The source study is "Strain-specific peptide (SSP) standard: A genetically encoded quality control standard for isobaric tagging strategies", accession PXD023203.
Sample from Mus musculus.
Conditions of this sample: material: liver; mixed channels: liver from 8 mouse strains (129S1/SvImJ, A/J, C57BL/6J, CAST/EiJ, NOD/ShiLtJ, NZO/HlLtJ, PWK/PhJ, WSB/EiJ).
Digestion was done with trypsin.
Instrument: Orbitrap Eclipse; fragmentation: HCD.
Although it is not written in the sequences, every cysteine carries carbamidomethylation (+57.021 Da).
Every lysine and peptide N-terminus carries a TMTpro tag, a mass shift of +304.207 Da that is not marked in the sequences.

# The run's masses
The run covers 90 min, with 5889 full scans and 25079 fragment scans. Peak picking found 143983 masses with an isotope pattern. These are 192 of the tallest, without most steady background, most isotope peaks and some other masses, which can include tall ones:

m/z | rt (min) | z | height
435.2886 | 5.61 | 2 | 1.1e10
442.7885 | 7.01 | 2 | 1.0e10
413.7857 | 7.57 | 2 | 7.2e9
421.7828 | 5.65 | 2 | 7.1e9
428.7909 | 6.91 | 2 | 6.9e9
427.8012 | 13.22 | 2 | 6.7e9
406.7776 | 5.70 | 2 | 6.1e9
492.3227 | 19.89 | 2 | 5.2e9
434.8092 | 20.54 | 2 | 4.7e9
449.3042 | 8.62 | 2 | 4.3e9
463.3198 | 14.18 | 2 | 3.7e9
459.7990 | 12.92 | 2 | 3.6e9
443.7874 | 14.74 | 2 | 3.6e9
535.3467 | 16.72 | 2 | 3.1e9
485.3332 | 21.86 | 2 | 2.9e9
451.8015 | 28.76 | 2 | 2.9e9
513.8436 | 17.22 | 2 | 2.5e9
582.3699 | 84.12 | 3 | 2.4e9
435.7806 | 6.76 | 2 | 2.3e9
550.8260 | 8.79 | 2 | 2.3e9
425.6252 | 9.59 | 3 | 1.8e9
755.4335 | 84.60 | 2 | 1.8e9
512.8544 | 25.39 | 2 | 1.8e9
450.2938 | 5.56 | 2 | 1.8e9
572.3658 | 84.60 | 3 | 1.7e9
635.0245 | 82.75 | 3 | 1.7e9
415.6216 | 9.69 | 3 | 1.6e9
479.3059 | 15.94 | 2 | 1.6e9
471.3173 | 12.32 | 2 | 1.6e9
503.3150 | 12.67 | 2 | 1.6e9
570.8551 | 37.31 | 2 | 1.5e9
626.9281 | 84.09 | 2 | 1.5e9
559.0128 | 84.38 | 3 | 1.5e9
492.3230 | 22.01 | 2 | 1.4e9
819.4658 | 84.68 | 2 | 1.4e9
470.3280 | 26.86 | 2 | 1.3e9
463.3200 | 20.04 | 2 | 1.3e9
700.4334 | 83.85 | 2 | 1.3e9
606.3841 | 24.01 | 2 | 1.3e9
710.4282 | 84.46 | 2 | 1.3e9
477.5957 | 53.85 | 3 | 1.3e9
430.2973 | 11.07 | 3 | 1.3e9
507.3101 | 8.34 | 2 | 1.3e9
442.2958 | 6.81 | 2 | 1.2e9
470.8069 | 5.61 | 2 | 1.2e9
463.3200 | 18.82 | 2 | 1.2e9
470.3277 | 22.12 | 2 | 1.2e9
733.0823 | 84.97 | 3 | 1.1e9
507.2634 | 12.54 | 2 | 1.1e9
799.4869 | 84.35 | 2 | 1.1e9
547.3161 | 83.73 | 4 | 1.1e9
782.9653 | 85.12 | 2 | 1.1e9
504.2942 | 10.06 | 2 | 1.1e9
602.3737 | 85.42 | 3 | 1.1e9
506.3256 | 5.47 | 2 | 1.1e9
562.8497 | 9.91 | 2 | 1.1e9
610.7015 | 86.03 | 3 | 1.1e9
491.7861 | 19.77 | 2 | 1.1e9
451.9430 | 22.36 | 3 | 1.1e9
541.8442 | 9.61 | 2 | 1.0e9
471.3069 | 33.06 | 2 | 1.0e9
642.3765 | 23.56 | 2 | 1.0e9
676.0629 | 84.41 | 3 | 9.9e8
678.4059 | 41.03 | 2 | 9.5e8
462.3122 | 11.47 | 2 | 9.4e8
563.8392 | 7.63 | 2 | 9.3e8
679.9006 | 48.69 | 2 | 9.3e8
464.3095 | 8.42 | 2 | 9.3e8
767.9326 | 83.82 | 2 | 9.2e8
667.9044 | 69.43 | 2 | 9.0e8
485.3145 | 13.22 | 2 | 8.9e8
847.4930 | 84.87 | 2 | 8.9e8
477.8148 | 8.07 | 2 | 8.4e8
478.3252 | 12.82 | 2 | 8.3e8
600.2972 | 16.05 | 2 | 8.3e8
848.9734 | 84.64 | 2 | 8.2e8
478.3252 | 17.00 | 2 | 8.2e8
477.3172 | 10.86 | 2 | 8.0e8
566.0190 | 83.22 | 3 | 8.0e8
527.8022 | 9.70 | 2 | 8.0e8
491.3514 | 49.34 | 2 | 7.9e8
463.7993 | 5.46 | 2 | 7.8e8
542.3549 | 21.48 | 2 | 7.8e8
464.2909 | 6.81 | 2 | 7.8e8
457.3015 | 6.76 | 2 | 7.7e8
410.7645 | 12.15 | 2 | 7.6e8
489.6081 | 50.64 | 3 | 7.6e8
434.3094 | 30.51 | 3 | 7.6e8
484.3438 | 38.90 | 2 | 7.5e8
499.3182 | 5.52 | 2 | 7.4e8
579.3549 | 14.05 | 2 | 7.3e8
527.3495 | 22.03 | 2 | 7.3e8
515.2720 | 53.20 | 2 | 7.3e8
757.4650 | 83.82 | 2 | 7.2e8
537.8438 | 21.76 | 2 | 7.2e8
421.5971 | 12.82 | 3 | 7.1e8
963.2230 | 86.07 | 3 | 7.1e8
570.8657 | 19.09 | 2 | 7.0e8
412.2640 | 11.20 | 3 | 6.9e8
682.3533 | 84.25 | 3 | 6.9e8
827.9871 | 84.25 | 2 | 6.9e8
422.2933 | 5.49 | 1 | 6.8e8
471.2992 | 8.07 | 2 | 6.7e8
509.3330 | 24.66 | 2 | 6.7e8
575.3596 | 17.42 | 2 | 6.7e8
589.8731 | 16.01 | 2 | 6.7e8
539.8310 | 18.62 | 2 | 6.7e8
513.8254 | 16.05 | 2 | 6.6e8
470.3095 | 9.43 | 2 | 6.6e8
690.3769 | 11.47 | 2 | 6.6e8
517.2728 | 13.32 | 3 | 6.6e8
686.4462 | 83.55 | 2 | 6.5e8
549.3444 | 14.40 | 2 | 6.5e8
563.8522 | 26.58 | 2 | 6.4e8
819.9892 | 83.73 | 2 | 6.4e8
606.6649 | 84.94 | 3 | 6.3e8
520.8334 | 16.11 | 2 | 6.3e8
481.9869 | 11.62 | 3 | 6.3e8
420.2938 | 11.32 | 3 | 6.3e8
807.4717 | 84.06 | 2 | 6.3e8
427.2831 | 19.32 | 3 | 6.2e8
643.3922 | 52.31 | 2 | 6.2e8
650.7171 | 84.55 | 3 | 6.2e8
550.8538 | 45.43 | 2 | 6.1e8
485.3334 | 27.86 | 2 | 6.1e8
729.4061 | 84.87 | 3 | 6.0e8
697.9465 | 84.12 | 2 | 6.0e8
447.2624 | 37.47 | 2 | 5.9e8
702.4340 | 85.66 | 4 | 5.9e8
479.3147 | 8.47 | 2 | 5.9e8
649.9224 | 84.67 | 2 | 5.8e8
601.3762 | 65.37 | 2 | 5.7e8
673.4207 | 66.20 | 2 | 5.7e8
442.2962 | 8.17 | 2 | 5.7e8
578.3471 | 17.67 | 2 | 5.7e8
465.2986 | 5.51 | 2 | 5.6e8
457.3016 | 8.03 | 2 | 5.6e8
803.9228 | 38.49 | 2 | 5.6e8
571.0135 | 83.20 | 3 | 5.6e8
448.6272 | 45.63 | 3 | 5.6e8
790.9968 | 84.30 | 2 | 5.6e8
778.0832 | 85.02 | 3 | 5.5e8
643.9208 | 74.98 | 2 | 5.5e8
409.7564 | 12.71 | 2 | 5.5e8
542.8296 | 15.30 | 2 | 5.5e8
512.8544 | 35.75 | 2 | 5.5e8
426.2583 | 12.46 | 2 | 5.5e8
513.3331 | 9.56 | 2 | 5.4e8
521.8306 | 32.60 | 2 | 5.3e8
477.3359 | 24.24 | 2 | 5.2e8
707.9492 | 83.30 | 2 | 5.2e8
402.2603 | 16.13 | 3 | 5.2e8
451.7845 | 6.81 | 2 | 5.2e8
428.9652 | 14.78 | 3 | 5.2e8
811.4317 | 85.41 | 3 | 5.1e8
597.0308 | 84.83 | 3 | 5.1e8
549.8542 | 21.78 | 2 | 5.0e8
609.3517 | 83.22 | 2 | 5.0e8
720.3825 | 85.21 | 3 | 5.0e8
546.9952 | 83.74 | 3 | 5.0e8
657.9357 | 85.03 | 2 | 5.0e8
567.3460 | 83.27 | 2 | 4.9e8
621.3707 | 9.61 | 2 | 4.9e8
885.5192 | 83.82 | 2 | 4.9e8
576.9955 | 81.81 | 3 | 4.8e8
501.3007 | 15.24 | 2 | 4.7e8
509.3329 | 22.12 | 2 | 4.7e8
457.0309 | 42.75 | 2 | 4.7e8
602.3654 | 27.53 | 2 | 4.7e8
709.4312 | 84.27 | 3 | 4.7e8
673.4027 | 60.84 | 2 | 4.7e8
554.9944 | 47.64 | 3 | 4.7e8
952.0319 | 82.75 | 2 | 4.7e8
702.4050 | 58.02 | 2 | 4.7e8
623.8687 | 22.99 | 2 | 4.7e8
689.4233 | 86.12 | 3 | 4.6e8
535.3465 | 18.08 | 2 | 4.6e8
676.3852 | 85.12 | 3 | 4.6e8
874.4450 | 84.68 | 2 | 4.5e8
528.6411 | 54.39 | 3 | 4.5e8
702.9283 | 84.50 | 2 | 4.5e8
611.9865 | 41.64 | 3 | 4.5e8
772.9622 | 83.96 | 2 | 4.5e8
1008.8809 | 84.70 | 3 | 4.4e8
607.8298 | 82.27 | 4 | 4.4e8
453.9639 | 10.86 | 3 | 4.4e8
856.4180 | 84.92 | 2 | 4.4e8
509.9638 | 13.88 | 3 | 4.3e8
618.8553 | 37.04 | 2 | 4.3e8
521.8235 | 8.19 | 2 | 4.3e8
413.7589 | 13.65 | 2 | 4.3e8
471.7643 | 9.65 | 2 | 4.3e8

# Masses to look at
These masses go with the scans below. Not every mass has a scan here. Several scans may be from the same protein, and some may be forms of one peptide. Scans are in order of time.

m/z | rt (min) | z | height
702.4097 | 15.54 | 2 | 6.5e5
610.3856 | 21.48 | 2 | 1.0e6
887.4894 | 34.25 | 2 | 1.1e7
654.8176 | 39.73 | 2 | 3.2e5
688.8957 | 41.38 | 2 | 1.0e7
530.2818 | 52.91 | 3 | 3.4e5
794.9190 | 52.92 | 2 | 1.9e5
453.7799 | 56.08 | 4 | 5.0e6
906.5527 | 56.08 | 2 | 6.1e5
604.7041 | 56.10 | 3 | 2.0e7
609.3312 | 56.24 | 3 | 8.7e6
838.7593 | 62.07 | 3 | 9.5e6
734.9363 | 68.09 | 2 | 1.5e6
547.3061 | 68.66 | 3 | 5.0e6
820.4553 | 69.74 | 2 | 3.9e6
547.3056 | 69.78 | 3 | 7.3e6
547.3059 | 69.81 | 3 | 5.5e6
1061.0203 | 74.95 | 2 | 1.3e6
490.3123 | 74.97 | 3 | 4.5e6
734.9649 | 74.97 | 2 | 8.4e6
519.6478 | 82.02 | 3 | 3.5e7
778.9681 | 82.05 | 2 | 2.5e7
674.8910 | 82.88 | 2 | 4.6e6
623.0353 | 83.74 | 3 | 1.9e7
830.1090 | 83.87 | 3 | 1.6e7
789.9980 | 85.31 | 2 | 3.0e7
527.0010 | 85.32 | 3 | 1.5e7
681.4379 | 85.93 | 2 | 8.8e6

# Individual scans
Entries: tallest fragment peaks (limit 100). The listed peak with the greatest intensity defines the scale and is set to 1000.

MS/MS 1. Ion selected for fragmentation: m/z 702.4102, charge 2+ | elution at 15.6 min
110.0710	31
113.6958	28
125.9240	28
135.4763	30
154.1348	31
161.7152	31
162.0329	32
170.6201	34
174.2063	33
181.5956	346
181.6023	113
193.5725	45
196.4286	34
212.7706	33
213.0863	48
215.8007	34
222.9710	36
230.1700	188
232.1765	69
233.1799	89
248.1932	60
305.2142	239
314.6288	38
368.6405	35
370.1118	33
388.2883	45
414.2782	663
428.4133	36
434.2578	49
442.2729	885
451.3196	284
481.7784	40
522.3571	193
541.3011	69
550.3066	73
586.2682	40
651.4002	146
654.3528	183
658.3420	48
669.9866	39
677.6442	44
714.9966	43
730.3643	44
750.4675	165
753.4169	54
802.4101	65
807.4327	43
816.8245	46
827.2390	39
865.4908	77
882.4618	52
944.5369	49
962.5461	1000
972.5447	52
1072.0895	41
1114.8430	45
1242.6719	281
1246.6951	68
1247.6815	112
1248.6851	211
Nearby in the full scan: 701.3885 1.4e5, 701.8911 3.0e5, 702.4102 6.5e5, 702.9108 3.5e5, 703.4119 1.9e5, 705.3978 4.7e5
Assignments: 451.3196 [y1+]; 522.3571 [y2+]; 651.4002 [y3+]; 750.4675 [y4+]; 865.4908 [y5+]; 962.5461 [y6+]; 481.7784 [y6++]; 442.2729 [b1+]; 654.3528 [b3+]; 753.4169 [b4+]; 882.4618 [b5+]; 944.5369 [y6-H2O+]; 414.2782 [a1+]; 213.0863 [int. PD]; 110.0710 [imm H]; 305.2142 [intact tag]
Best match: HPDVEAK (confidence 99%)

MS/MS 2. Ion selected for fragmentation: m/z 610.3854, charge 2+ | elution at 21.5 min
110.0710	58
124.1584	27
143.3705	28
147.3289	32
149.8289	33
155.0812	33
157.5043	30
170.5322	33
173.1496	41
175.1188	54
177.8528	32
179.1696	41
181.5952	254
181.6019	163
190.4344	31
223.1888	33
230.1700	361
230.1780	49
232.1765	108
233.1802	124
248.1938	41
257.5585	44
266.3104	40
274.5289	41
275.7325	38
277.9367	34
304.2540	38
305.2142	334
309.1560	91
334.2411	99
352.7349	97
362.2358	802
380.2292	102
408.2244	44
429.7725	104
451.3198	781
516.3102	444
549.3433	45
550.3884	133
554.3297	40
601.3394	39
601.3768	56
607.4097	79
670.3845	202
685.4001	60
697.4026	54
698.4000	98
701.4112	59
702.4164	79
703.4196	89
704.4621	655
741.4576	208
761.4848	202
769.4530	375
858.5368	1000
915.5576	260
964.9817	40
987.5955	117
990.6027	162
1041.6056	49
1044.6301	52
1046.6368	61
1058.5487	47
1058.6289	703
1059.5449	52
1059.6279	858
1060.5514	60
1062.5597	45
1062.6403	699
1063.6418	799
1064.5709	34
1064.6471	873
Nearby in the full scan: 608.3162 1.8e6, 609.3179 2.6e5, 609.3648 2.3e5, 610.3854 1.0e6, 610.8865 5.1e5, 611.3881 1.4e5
Assignments: 451.3198 [y1+]; 550.3884 [y2+]; 607.4097 [y3+]; 704.4621 [y4+]; 352.7349 [y4++]; 761.4848 [y5+]; 858.5368 [y6+]; 429.7725 [y6++]; 362.2358 [b1+]; 516.3102 [b3+]; 670.3845 [b5+]; 769.4530 [b6+]; 334.2411 [a1+]; 741.4576 [a6+]; 601.3768 [p-H2O++]; 309.1560 [int. PGPG]; 408.2244 [int. PGPGV]; 305.2142 [intact tag]
Best match: GPGPGVK (confidence 99%)

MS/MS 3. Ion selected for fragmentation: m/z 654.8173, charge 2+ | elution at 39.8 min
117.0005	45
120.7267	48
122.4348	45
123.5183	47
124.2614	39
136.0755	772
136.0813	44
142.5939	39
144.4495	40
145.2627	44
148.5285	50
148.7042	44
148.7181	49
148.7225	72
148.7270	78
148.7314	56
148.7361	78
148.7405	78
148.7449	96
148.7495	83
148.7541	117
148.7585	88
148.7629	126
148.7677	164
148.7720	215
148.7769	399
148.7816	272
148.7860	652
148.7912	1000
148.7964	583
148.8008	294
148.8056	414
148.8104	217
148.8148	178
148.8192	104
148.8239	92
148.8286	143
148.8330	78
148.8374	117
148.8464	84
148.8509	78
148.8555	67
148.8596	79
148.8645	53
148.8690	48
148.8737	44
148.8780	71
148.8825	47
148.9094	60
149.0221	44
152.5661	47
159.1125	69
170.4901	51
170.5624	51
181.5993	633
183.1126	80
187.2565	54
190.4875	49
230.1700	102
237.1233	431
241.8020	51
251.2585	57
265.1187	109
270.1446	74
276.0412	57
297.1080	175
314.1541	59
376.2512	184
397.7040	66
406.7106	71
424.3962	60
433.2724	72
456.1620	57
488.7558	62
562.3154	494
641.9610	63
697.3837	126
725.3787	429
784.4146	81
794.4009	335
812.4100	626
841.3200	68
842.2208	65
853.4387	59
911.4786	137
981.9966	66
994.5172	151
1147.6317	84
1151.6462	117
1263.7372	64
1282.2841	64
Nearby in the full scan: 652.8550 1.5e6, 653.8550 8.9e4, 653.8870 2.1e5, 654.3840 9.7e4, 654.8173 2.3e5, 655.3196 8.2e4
Assignments: 297.1080 [y2+]; 376.2512 [b1+]; 433.2724 [b2+]; 562.3154 [b3+]; 725.3787 [b4+]; 812.4100 [b5+]; 911.4786 [b6+]; 794.4009 [b5-H2O+]; 994.5172 [b7-H2O+]; 697.3837 [a4+]; 784.4146 [a5+]; 136.0755 [imm Y]
Best match: AGEYSVTYD (confidence 99%)

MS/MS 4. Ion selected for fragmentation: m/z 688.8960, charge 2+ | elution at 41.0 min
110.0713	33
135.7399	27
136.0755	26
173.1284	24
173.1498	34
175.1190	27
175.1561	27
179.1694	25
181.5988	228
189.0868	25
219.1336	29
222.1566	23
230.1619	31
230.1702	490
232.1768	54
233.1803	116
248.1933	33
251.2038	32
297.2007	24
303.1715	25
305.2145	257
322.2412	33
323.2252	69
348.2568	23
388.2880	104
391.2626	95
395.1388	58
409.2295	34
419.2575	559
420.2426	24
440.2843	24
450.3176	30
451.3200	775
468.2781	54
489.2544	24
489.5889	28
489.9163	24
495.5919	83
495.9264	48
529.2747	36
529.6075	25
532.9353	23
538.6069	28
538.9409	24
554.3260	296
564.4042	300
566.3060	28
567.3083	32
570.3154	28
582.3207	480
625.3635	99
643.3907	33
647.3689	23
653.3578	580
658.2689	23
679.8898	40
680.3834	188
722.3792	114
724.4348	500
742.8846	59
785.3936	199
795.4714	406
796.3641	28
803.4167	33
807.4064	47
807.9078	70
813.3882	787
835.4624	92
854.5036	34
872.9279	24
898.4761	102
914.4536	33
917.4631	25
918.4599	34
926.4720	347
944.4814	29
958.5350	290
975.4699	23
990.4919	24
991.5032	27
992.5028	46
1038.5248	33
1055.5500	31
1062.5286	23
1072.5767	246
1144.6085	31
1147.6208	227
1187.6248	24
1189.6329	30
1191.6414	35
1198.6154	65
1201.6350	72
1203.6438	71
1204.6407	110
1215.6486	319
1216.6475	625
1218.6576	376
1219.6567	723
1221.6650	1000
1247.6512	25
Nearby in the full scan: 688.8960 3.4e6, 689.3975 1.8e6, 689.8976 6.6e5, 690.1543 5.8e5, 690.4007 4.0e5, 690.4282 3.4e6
Assignments: 451.3200 [y1+]; 724.4348 [y4+]; 958.5350 [y6+]; 419.2575 [b1+]; 653.3578 [b3+]; 926.4720 [b6+]; 391.2626 [a1+]; 625.3635 [a3+]; 898.4761 [a6+]; 679.8898 [p-H2O++]; 680.3834 [p-NH3++]; 305.2145 [intact tag]
Best match: NFSAAMK (confidence 90%)

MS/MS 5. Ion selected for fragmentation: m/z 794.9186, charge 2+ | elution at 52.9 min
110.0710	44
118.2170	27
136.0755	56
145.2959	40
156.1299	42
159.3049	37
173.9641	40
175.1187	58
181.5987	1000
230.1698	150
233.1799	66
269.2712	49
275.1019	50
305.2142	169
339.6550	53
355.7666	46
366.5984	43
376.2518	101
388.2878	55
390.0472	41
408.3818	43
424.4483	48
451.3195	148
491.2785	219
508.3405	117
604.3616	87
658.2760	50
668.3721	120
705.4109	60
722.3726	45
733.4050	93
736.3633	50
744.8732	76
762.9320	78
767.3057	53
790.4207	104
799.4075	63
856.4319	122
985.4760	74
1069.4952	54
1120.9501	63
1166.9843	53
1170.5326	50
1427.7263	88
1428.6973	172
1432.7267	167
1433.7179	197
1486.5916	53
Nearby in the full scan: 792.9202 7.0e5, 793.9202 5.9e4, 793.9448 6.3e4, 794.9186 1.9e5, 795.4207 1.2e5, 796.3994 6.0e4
Assignments: 451.3195 [y1+]; 508.3405 [y2+]; 668.3721 [y3+]; 799.4075 [y4+]; 856.4319 [y5+]; 985.4760 [y6+]; 376.2518 [b1+]; 491.2785 [b2+]; 604.3616 [b3+]; 733.4050 [b4+]; 790.4207 [b5+]; 705.4109 [a4+]; 305.2142 [intact tag]
Best match: ADLEGMCGK (confidence 99%)

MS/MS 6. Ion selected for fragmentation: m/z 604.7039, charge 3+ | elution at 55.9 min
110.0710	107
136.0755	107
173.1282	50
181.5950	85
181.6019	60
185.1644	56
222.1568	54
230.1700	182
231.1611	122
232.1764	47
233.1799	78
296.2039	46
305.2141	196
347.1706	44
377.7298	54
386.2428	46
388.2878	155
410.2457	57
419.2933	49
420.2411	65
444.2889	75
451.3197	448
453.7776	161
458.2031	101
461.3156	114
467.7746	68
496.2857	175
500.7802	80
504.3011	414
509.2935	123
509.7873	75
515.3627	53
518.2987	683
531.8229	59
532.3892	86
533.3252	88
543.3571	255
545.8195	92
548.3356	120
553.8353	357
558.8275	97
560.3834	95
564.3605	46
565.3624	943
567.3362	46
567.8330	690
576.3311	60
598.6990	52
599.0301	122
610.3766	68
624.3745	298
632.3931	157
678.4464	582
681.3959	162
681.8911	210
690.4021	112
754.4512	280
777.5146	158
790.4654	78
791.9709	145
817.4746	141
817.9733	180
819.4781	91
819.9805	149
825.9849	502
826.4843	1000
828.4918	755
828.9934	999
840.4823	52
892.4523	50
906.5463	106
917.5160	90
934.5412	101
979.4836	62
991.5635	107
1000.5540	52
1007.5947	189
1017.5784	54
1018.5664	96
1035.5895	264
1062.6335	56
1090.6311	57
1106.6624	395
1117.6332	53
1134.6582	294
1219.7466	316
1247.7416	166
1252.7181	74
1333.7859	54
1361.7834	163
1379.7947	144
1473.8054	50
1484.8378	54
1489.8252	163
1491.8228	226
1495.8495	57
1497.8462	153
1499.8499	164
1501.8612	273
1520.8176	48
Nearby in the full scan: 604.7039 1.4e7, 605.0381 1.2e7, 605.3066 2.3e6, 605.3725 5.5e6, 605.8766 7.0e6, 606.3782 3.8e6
Assignments: 451.3197 [y1+]; 565.3624 [y2+]; 678.4464 [y3+]; 777.5146 [y4+]; 1252.7181 [y9+]; 461.3156 [b1+]; 231.1611 [b1++]; 560.3834 [b2+]; 386.2428 [b5++]; 934.5412 [b6+]; 467.7746 [b6++]; 1035.5895 [b7+]; 518.2987 [b7++]; 1134.6582 [b8+]; 567.8330 [b8++]; 1247.7416 [b9+]; 624.3745 [b9++]; 1361.7834 [b10+]; 681.3959 [b10++]; 548.3356 [y2-NH3+]; 1333.7859 [y10-H2O+]; 543.3571 [b2-NH3+]; 754.4512 [b5-NH3+]; 377.7298 [b5-NH3++]; 917.5160 [b6-NH3+]; 1017.5784 [b7-H2O+]; 1018.5664 [b7-NH3+]; 509.2935 [b7-H2O++]; 509.7873 [b7-NH3++]; 1117.6332 [b8-NH3+]; 558.8275 [b8-H2O++]; 532.3892 [a2+]; 1007.5947 [a7+]; 1106.6624 [a8+]; 1219.7466 [a9+]; 598.6990 [p-H2O+++]; 599.0301 [p-NH3+++]; 906.5463 [p++]; 136.0755 [imm Y]; 305.2141 [intact tag]; 681.8911 [b10++ M+1]
Best match: RVPGGYTVINK (confidence 99%)

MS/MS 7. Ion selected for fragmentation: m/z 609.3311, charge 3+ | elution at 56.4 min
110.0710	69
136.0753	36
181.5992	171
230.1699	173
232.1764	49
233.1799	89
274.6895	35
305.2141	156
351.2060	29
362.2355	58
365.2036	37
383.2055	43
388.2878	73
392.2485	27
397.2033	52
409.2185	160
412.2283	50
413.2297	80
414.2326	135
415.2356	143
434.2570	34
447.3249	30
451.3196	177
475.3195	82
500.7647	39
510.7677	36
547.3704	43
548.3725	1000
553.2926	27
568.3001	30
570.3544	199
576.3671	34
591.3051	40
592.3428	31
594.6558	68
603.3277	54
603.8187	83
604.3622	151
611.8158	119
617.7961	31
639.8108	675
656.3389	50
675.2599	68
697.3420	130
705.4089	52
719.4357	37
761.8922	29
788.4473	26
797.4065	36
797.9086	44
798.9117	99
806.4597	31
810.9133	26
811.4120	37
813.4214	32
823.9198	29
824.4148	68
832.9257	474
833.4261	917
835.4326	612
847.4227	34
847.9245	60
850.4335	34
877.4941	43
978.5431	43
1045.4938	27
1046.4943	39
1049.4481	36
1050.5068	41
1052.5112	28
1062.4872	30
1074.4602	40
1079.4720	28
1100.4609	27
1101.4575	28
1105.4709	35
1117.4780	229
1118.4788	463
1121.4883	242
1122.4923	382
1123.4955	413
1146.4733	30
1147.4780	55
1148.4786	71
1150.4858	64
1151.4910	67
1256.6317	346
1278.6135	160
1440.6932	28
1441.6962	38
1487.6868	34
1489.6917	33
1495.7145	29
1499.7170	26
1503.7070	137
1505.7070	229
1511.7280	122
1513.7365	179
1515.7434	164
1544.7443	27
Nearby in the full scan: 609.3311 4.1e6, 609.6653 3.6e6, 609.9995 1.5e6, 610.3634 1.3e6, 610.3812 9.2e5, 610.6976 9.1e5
Assignments: 451.3196 [y1+]; 548.3725 [y2+]; 274.6895 [y2++]; 510.7677 [y6++]; 611.8158 [y8++]; 362.2355 [b1+]; 475.3195 [b2+]; 604.3622 [b3+]; 705.4089 [b4+]; 806.4597 [b5+]; 877.4941 [b6+]; 978.5431 [b7+]; 1278.6135 [b9+]; 788.4473 [b5-H2O+]; 447.3249 [a2+]; 576.3671 [a3+]; 603.3277 [p-H2O+++]; 136.0753 [imm Y]; 305.2141 [intact tag]
Best match: GLETTATYDPK plus a sodium ion in place of a proton (+21.982 Da), site not determined (confidence 90%)

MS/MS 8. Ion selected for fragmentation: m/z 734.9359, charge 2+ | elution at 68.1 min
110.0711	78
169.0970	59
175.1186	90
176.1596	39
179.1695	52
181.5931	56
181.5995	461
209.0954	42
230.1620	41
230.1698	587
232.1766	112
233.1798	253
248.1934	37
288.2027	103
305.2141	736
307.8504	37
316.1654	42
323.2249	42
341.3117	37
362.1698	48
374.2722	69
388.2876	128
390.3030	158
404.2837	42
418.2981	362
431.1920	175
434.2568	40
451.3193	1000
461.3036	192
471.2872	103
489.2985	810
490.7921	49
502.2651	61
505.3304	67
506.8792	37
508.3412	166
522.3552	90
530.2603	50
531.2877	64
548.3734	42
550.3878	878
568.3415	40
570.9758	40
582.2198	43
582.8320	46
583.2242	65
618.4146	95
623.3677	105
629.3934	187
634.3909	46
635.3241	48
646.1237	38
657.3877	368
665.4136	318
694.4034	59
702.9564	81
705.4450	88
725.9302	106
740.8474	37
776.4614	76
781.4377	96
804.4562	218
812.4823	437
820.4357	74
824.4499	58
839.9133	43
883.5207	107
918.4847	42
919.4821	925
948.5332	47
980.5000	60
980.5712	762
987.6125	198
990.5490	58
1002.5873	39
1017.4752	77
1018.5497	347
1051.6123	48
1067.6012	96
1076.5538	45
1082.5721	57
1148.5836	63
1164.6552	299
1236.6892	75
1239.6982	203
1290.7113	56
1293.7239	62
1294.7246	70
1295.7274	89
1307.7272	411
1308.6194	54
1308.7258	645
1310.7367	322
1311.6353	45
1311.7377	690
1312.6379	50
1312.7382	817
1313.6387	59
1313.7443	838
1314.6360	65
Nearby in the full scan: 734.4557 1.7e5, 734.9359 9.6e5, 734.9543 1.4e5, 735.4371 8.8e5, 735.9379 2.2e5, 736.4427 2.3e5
Assignments: 451.3193 [y1+]; 550.3878 [y2+]; 665.4136 [y3+]; 812.4823 [y4+]; 883.5207 [y5+]; 980.5712 [y6+]; 490.7921 [y6++]; 1067.6012 [y7+]; 489.2985 [b2+]; 657.3877 [b4+]; 804.4562 [b5+]; 919.4821 [b6+]; 1018.5497 [b7+]; 471.2872 [b2-H2O+]; 568.3415 [b3-H2O+]; 374.2722 [a1+]; 461.3036 [a2+]; 629.3934 [a4+]; 776.4614 [a5+]; 990.5490 [a7+]; 725.9302 [p-H2O++]; 316.1654 [int. PAF]; 362.1698 [int. FDV]; 431.1920 [int. PAFD]; 530.2603 [int. PAFDV]; 305.2141 [intact tag]
Best match: PSPAFDVK (confidence 99%)

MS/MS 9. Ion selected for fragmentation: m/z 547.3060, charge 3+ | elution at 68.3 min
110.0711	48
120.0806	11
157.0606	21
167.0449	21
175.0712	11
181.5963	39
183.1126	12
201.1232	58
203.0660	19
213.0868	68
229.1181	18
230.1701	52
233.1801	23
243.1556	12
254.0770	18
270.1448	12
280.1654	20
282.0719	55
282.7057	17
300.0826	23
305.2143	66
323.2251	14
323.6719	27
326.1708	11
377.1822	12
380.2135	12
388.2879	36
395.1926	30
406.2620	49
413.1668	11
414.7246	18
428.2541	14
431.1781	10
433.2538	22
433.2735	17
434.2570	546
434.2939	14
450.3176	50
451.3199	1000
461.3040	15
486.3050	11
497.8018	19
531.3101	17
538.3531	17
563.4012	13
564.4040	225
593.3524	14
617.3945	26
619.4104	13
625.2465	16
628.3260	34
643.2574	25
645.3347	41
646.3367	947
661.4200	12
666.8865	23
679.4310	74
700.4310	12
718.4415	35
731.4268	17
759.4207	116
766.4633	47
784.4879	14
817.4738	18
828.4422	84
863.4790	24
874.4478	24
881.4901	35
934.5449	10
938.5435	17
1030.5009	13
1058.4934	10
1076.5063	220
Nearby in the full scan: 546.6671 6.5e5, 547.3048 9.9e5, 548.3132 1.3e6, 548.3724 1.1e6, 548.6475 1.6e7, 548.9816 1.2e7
Assignments: 451.3199 [y1+]; 564.4040 [y2+]; 282.7057 [y2++]; 679.4310 [y3+]; 766.4633 [y4+]; 881.4901 [y5+]; 434.2570 [b1+]; 531.3101 [b2+]; 646.3367 [b3+]; 759.4207 [b4+]; 874.4478 [b5+]; 1076.5063 [b7+]; 434.2939 [y1-NH3+]; 661.4200 [y3-H2O+]; 863.4790 [y5-H2O+]; 628.3260 [b3-H2O+]; 1058.4934 [b7-H2O+]; 406.2620 [a1+]; 731.4268 [a4+]; 175.0712 [int. S(fo)S-CO]; 201.1232 [int. DL-CO]; 203.0660 [int. S(fo)S]; 213.0868 [int. PD]; 229.1181 [int. DL]; 326.1708 [int. PDL]; 431.1781 [int. DLS(fo)S]; 643.2574 [int. PDLS(fo)SD]; 305.2143 [intact tag]
Best match: EPDLS(fo)SDIK (confidence 80%); else EPDLSS(fo)DIK (confidence 10%)
The fragments leave the site open.

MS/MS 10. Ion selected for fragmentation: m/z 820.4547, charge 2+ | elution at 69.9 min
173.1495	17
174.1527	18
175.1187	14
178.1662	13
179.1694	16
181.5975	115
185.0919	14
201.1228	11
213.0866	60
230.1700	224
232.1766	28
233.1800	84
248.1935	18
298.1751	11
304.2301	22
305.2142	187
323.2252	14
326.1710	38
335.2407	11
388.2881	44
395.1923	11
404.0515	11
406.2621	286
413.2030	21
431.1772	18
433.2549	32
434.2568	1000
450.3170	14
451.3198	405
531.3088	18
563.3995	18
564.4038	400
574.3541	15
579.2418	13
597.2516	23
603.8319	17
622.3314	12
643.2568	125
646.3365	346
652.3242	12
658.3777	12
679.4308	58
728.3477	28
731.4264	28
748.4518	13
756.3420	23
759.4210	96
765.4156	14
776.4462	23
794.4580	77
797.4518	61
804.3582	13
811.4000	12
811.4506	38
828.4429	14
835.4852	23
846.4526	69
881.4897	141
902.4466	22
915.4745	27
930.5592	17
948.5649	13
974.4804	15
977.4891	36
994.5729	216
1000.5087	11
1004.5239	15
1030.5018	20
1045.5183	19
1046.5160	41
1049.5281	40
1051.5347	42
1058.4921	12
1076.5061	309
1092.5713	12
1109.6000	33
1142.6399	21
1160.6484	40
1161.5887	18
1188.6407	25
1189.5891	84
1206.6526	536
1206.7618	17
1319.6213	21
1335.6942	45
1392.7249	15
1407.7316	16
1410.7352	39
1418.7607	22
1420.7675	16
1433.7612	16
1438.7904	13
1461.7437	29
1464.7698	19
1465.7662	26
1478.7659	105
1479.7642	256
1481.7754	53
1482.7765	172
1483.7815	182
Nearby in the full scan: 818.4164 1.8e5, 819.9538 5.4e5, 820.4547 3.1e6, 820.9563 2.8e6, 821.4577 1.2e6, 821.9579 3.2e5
Assignments: 451.3198 [y1+]; 564.4038 [y2+]; 679.4308 [y3+]; 794.4580 [y4+]; 881.4897 [y5+]; 994.5729 [y6+]; 1109.6000 [y7+]; 1206.6526 [y8+]; 603.8319 [y8++]; 434.2568 [b1+]; 531.3088 [b2+]; 646.3365 [b3+]; 759.4210 [b4+]; 846.4526 [b5+]; 1076.5061 [b7+]; 1189.5891 [b8+]; 776.4462 [y4-H2O+]; 1092.5713 [y7-NH3+]; 1188.6407 [y8-H2O+]; 828.4429 [b5-H2O+]; 1058.4921 [b7-H2O+]; 406.2621 [a1+]; 731.4264 [a4+]; 1161.5887 [a8+]; 811.4506 [p-H2O++]; 185.0919 [int. PD-CO]; 201.1228 [int. LS]; 213.0866 [int. PD]; 326.1710 [int. PDL]; 413.2030 [int. PDLS]; 431.1772 [int. DLSS(fo)]; 643.2568 [int. PDLSS(fo)D]; 305.2142 [intact tag]
Best match: EPDLSS(fo)DIK (confidence 90%)

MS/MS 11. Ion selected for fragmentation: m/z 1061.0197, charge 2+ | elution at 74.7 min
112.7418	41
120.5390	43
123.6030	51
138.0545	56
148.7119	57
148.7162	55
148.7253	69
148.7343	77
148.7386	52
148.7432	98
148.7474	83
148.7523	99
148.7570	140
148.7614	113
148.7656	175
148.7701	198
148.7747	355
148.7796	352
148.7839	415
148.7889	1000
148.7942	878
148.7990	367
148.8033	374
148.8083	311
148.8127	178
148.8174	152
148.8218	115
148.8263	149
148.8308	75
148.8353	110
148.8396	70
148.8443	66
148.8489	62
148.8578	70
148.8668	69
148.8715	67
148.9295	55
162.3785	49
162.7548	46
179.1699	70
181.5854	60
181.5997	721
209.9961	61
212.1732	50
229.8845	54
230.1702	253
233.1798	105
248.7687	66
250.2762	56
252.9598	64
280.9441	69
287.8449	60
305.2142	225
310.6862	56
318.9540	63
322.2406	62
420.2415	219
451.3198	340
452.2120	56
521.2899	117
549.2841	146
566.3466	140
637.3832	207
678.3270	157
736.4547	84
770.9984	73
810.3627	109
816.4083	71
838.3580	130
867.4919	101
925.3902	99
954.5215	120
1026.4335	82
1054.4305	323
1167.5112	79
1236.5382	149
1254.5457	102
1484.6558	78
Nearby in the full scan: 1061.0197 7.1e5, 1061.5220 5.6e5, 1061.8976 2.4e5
Assignments: 451.3198 [y1+]; 566.3466 [y2+]; 637.3832 [y3+]; 736.4547 [y4+]; 867.4919 [y5+]; 954.5215 [y6+]; 420.2415 [b1+]; 549.2841 [b2+]; 678.3270 [b3+]; 838.3580 [b4+]; 925.3902 [b5+]; 1054.4305 [b6+]; 1167.5112 [b7+]; 1254.5457 [b8+]; 1484.6558 [b10+]; 1236.5382 [b8-H2O+]; 521.2899 [a2+]; 810.3627 [a4+]; 1026.4335 [a6+]; 305.2142 [intact tag]
Best match: DEECSELSMVADK (confidence 99%)

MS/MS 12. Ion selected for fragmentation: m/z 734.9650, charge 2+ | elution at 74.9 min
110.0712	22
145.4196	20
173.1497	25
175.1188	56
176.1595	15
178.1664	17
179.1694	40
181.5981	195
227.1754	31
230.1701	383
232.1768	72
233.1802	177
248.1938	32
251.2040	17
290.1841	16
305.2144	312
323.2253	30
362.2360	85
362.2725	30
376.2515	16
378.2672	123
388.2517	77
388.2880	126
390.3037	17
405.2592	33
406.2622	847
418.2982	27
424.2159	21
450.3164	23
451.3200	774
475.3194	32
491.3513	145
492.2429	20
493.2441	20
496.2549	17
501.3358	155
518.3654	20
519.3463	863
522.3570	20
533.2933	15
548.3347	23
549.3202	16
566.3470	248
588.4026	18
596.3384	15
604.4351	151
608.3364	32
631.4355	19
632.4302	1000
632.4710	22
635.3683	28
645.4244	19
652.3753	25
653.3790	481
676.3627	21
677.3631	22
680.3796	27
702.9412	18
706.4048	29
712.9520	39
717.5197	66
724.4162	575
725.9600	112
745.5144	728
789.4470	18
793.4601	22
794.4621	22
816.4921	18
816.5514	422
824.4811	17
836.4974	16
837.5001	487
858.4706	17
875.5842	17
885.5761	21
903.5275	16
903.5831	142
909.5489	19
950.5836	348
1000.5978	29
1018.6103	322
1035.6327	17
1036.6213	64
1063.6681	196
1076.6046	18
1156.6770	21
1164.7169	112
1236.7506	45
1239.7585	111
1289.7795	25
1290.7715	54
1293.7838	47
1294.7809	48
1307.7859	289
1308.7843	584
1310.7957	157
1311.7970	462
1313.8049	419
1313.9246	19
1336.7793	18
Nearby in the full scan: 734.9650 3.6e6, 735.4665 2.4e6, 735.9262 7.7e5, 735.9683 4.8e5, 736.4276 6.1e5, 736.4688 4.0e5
Assignments: 451.3200 [y1+]; 566.3470 [y2+]; 653.3790 [y3+]; 724.4162 [y4+]; 837.5001 [y5+]; 950.5836 [y6+]; 1063.6681 [y7+]; 406.2622 [b1+]; 519.3463 [b2+]; 632.4302 [b3+]; 745.5144 [b4+]; 816.5514 [b5+]; 903.5831 [b6+]; 1018.6103 [b7+]; 548.3347 [y2-H2O+]; 549.3202 [y2-NH3+]; 635.3683 [y3-H2O+]; 706.4048 [y4-H2O+]; 501.3358 [b2-H2O+]; 885.5761 [b6-H2O+]; 1000.5978 [b7-H2O+]; 378.2672 [a1+]; 491.3513 [a2+]; 604.4351 [a3+]; 717.5197 [a4+]; 875.5842 [a6+]; 725.9600 [p-H2O++]; 227.1754 [int. II]; 305.2144 [intact tag]
Best match: TIILASDK (confidence 99%)

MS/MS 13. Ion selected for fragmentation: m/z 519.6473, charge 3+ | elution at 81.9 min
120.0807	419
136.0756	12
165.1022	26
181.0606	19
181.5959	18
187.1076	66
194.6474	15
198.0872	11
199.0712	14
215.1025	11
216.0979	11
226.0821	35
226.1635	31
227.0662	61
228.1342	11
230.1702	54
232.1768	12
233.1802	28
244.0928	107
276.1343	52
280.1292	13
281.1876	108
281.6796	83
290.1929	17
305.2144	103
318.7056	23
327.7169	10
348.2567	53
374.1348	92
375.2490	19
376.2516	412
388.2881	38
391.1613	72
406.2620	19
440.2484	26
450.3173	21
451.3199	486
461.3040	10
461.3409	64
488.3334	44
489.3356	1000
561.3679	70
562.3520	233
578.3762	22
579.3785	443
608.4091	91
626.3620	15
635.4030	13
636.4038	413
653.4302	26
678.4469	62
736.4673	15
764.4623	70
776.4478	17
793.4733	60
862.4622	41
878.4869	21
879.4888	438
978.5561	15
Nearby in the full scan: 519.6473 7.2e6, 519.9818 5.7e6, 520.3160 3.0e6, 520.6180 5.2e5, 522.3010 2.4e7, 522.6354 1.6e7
Assignments: 451.3199 [y1+]; 226.1635 [y1++]; 579.3785 [y2+]; 290.1929 [y2++]; 678.4469 [y3+]; 793.4733 [y4+]; 376.2516 [b1+]; 489.3356 [b2+]; 636.4038 [b3+]; 764.4623 [b4+]; 879.4888 [b5+]; 978.5561 [b6+]; 561.3679 [y2-H2O+]; 562.3520 [y2-NH3+]; 281.6796 [y2-NH3++]; 776.4478 [y4-NH3+]; 862.4622 [b5-NH3+]; 348.2567 [a1+]; 461.3409 [a2+]; 608.4091 [a3+]; 736.4673 [a4+]; 187.1076 [int. DV-CO]; 215.1025 [int. DV]; 216.0979 [int. QD-CO]; 228.1342 [int. VQ]; 244.0928 [int. QD]; 276.1343 [int. FQ]; 391.1613 [int. FQD]; 120.0807 [imm F]; 305.2144 [intact tag]
Best match: ALFQDVQK (confidence 99%)

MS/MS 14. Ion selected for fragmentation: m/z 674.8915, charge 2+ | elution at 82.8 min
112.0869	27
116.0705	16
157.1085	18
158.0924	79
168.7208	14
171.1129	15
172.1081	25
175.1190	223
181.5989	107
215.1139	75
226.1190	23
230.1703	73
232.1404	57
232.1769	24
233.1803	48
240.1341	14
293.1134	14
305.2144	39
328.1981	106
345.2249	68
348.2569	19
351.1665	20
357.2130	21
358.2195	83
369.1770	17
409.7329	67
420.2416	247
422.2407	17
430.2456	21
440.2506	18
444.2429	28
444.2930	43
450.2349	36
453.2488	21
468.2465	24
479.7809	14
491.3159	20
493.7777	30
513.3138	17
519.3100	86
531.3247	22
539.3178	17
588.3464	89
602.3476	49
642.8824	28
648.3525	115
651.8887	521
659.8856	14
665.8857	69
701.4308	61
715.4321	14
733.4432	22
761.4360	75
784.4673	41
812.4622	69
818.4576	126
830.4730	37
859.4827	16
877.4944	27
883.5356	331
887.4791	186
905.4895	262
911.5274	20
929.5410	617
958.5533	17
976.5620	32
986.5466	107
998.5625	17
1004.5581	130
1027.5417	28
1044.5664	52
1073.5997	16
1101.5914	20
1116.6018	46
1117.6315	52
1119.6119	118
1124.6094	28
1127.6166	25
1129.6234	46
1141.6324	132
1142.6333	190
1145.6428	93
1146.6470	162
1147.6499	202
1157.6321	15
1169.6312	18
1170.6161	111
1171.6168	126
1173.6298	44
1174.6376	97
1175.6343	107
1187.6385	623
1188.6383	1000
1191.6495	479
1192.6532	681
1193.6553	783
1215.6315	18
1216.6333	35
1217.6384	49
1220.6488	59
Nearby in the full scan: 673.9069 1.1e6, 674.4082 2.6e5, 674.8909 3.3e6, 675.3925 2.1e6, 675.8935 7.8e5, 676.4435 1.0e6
Assignments: 175.1190 [y1+]; 232.1404 [y2+]; 345.2249 [y3+]; 444.2930 [y4+]; 531.3247 [y5+]; 588.3464 [y6+]; 701.4308 [y7+]; 830.4730 [y8+]; 929.5410 [y9+]; 420.2416 [b1+]; 519.3100 [b2+]; 648.3525 [b3+]; 761.4360 [b4+]; 818.4576 [b5+]; 905.4895 [b6+]; 1004.5581 [b7+]; 157.1085 [y1-H2O+]; 158.0924 [y1-NH3+]; 215.1139 [y2-NH3+]; 328.1981 [y3-NH3+]; 513.3138 [y5-H2O+]; 812.4622 [y8-H2O+]; 911.5274 [y9-H2O+]; 887.4791 [b6-H2O+]; 986.5466 [b7-H2O+]; 491.3159 [a2+]; 733.4432 [a4+]; 877.4944 [a6+]; 976.5620 [a7+]; 665.8857 [p-H2O++]; 357.2130 [int. LGSV]; 112.0869 [imm R-NH3]; 305.2144 [intact tag]
Best match: DVT(fo)LGSVLGR (confidence 90%)

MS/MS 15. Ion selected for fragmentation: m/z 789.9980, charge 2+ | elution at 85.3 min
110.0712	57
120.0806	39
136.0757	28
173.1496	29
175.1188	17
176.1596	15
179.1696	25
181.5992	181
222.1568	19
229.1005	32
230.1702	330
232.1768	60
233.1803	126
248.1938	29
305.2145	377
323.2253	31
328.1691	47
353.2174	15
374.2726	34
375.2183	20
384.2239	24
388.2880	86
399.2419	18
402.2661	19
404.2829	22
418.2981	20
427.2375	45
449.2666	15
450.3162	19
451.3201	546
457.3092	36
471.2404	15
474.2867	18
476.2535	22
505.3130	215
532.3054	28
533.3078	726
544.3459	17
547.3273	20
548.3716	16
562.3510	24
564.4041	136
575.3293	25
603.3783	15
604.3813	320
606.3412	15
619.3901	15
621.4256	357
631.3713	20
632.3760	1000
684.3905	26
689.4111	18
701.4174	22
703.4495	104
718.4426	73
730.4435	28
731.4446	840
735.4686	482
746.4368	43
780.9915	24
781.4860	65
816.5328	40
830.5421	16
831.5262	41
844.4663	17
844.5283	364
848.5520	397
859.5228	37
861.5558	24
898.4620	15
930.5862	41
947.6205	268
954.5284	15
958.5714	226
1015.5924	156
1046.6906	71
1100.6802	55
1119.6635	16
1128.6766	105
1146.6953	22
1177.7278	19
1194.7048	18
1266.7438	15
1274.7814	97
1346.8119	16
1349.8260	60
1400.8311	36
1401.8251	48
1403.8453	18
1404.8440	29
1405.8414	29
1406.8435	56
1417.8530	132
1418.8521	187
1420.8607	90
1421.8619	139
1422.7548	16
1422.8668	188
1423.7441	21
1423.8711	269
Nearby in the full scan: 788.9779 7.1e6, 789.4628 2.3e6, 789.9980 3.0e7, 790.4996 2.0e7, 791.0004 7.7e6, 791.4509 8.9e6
Assignments: 451.3201 [y1+]; 564.4041 [y2+]; 621.4256 [y3+]; 735.4686 [y4+]; 848.5520 [y5+]; 947.6205 [y6+]; 1046.6906 [y7+]; 1177.7278 [y8+]; 402.2661 [b1+]; 533.3078 [b2+]; 632.3760 [b3+]; 731.4446 [b4+]; 844.5283 [b5+]; 958.5714 [b6+]; 1015.5924 [b7+]; 1128.6766 [b8+]; 718.4426 [y4-NH3+]; 831.5262 [y5-NH3+]; 930.5862 [y6-NH3+]; 374.2726 [a1+]; 505.3130 [a2+]; 604.3813 [a3+]; 703.4495 [a4+]; 816.5328 [a5+]; 1100.6802 [a8+]; 780.9915 [p-H2O++]; 781.4860 [p-NH3++]; 384.2239 [int. VING]; 305.2145 [intact tag]
Best match: PMVVINGLK (confidence 99%)

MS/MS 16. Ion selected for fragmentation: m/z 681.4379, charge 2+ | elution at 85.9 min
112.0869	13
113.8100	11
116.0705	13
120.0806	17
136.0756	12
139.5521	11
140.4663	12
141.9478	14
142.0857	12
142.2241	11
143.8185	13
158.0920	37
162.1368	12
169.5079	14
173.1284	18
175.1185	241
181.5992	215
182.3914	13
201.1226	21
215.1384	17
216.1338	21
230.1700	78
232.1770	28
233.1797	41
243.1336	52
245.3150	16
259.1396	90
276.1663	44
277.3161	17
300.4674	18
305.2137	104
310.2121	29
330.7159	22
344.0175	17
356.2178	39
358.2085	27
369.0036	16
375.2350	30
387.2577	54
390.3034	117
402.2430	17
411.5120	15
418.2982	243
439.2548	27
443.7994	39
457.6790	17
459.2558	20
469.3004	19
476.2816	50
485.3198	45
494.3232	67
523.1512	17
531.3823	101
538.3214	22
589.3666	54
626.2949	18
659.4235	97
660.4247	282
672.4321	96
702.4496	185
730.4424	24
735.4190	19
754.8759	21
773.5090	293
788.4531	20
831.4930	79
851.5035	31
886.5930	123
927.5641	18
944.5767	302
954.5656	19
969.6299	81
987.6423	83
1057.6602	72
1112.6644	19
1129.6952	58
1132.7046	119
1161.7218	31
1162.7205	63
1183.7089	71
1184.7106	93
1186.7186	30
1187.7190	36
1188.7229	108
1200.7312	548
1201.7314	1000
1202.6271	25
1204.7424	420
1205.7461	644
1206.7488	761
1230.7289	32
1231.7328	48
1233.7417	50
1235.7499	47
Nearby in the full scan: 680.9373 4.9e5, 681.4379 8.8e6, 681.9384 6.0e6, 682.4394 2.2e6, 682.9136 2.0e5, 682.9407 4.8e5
Assignments: 175.1185 [y1+]; 276.1663 [y2+]; 375.2350 [y3+]; 476.2816 [y4+]; 589.3666 [y5+]; 702.4496 [y6+]; 831.4930 [y7+]; 944.5767 [y8+]; 418.2982 [b1+]; 531.3823 [b2+]; 660.4247 [b3+]; 773.5090 [b4+]; 886.5930 [b5+]; 987.6423 [b6+]; 158.0920 [y1-NH3+]; 259.1396 [y2-NH3+]; 358.2085 [y3-NH3+]; 459.2558 [y4-NH3+]; 969.6299 [b6-H2O+]; 390.3034 [a1+]; 672.4321 [p-H2O++]; 356.2178 [int. LEL]; 469.3004 [int. LELL]; 112.0869 [imm R-NH3]; 305.2137 [intact tag]
Best match: ILELLTVTR (confidence 99%)

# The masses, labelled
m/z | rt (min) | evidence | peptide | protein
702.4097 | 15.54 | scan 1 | HPDVEAK | Cyp2a12
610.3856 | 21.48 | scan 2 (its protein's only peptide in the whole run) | GPGPGVK | St6gal1 (rests on one peptide)
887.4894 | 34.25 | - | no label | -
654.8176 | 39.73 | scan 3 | AGEYSVTYD | Mup11 (or a close relative)
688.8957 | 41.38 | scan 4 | NFSAAMK | Son
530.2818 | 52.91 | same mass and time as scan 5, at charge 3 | ADLEGMCGK | Xdh
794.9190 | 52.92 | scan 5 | ADLEGMCGK | Xdh
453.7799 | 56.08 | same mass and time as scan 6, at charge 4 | RVPGGYTVINK | Hgd
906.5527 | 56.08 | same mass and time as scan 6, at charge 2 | RVPGGYTVINK | Hgd
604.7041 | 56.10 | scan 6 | RVPGGYTVINK | Hgd
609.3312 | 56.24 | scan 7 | GLETTATYDPK and a sodium ion in place of a proton (+21.982 Da), position not fixed by the fragments | Acox1
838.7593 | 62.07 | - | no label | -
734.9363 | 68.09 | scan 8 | PSPAFDVK | Acsm3
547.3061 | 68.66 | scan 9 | EPDLS(fo)SDIK (site uncertain) | Mup11 (or a close relative)
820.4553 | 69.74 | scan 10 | EPDLSS(fo)DIK | Mup11 (or a close relative)
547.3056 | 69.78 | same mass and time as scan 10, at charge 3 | EPDLSS(fo)DIK | Mup11 (or a close relative)
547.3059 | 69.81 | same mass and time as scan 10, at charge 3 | EPDLSS(fo)DIK | Mup11 (or a close relative)
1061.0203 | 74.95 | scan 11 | DEECSELSMVADK | Mup11 (or a close relative)
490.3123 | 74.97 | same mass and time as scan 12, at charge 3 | TIILASDK | Mup11 (or a close relative)
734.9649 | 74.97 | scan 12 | TIILASDK | Mup11 (or a close relative)
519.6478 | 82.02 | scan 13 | ALFQDVQK | Ftl1
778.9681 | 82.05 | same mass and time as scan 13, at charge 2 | ALFQDVQK | Ftl1
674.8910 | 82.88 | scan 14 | DVT(fo)LGSVLGR | Acox1
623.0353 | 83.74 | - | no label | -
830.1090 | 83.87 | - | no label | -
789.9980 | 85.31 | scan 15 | PMVVINGLK | Cyp2d10 (or a close relative)
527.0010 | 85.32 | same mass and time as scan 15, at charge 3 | PMVVINGLK | Cyp2d10 (or a close relative)
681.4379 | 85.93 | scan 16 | ILELLTVTR | Acox1

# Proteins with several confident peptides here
- Scans 3, 9, 10, 11 and 12: 4 peptides of Major urinary protein 11 (Mup11, P04938). These scans cover residues 40-47, 80-92, 96-104 and 142-150 of its 181 residues. Each could also come from a close relative.
- Scans 7, 14 and 16: 3 peptides of Peroxisomal acyl-coenzyme A oxidase 1 (Acox1, Q9R0H0). These scans cover residues 149-159, 592-600 and 614-623 of its 661 residues.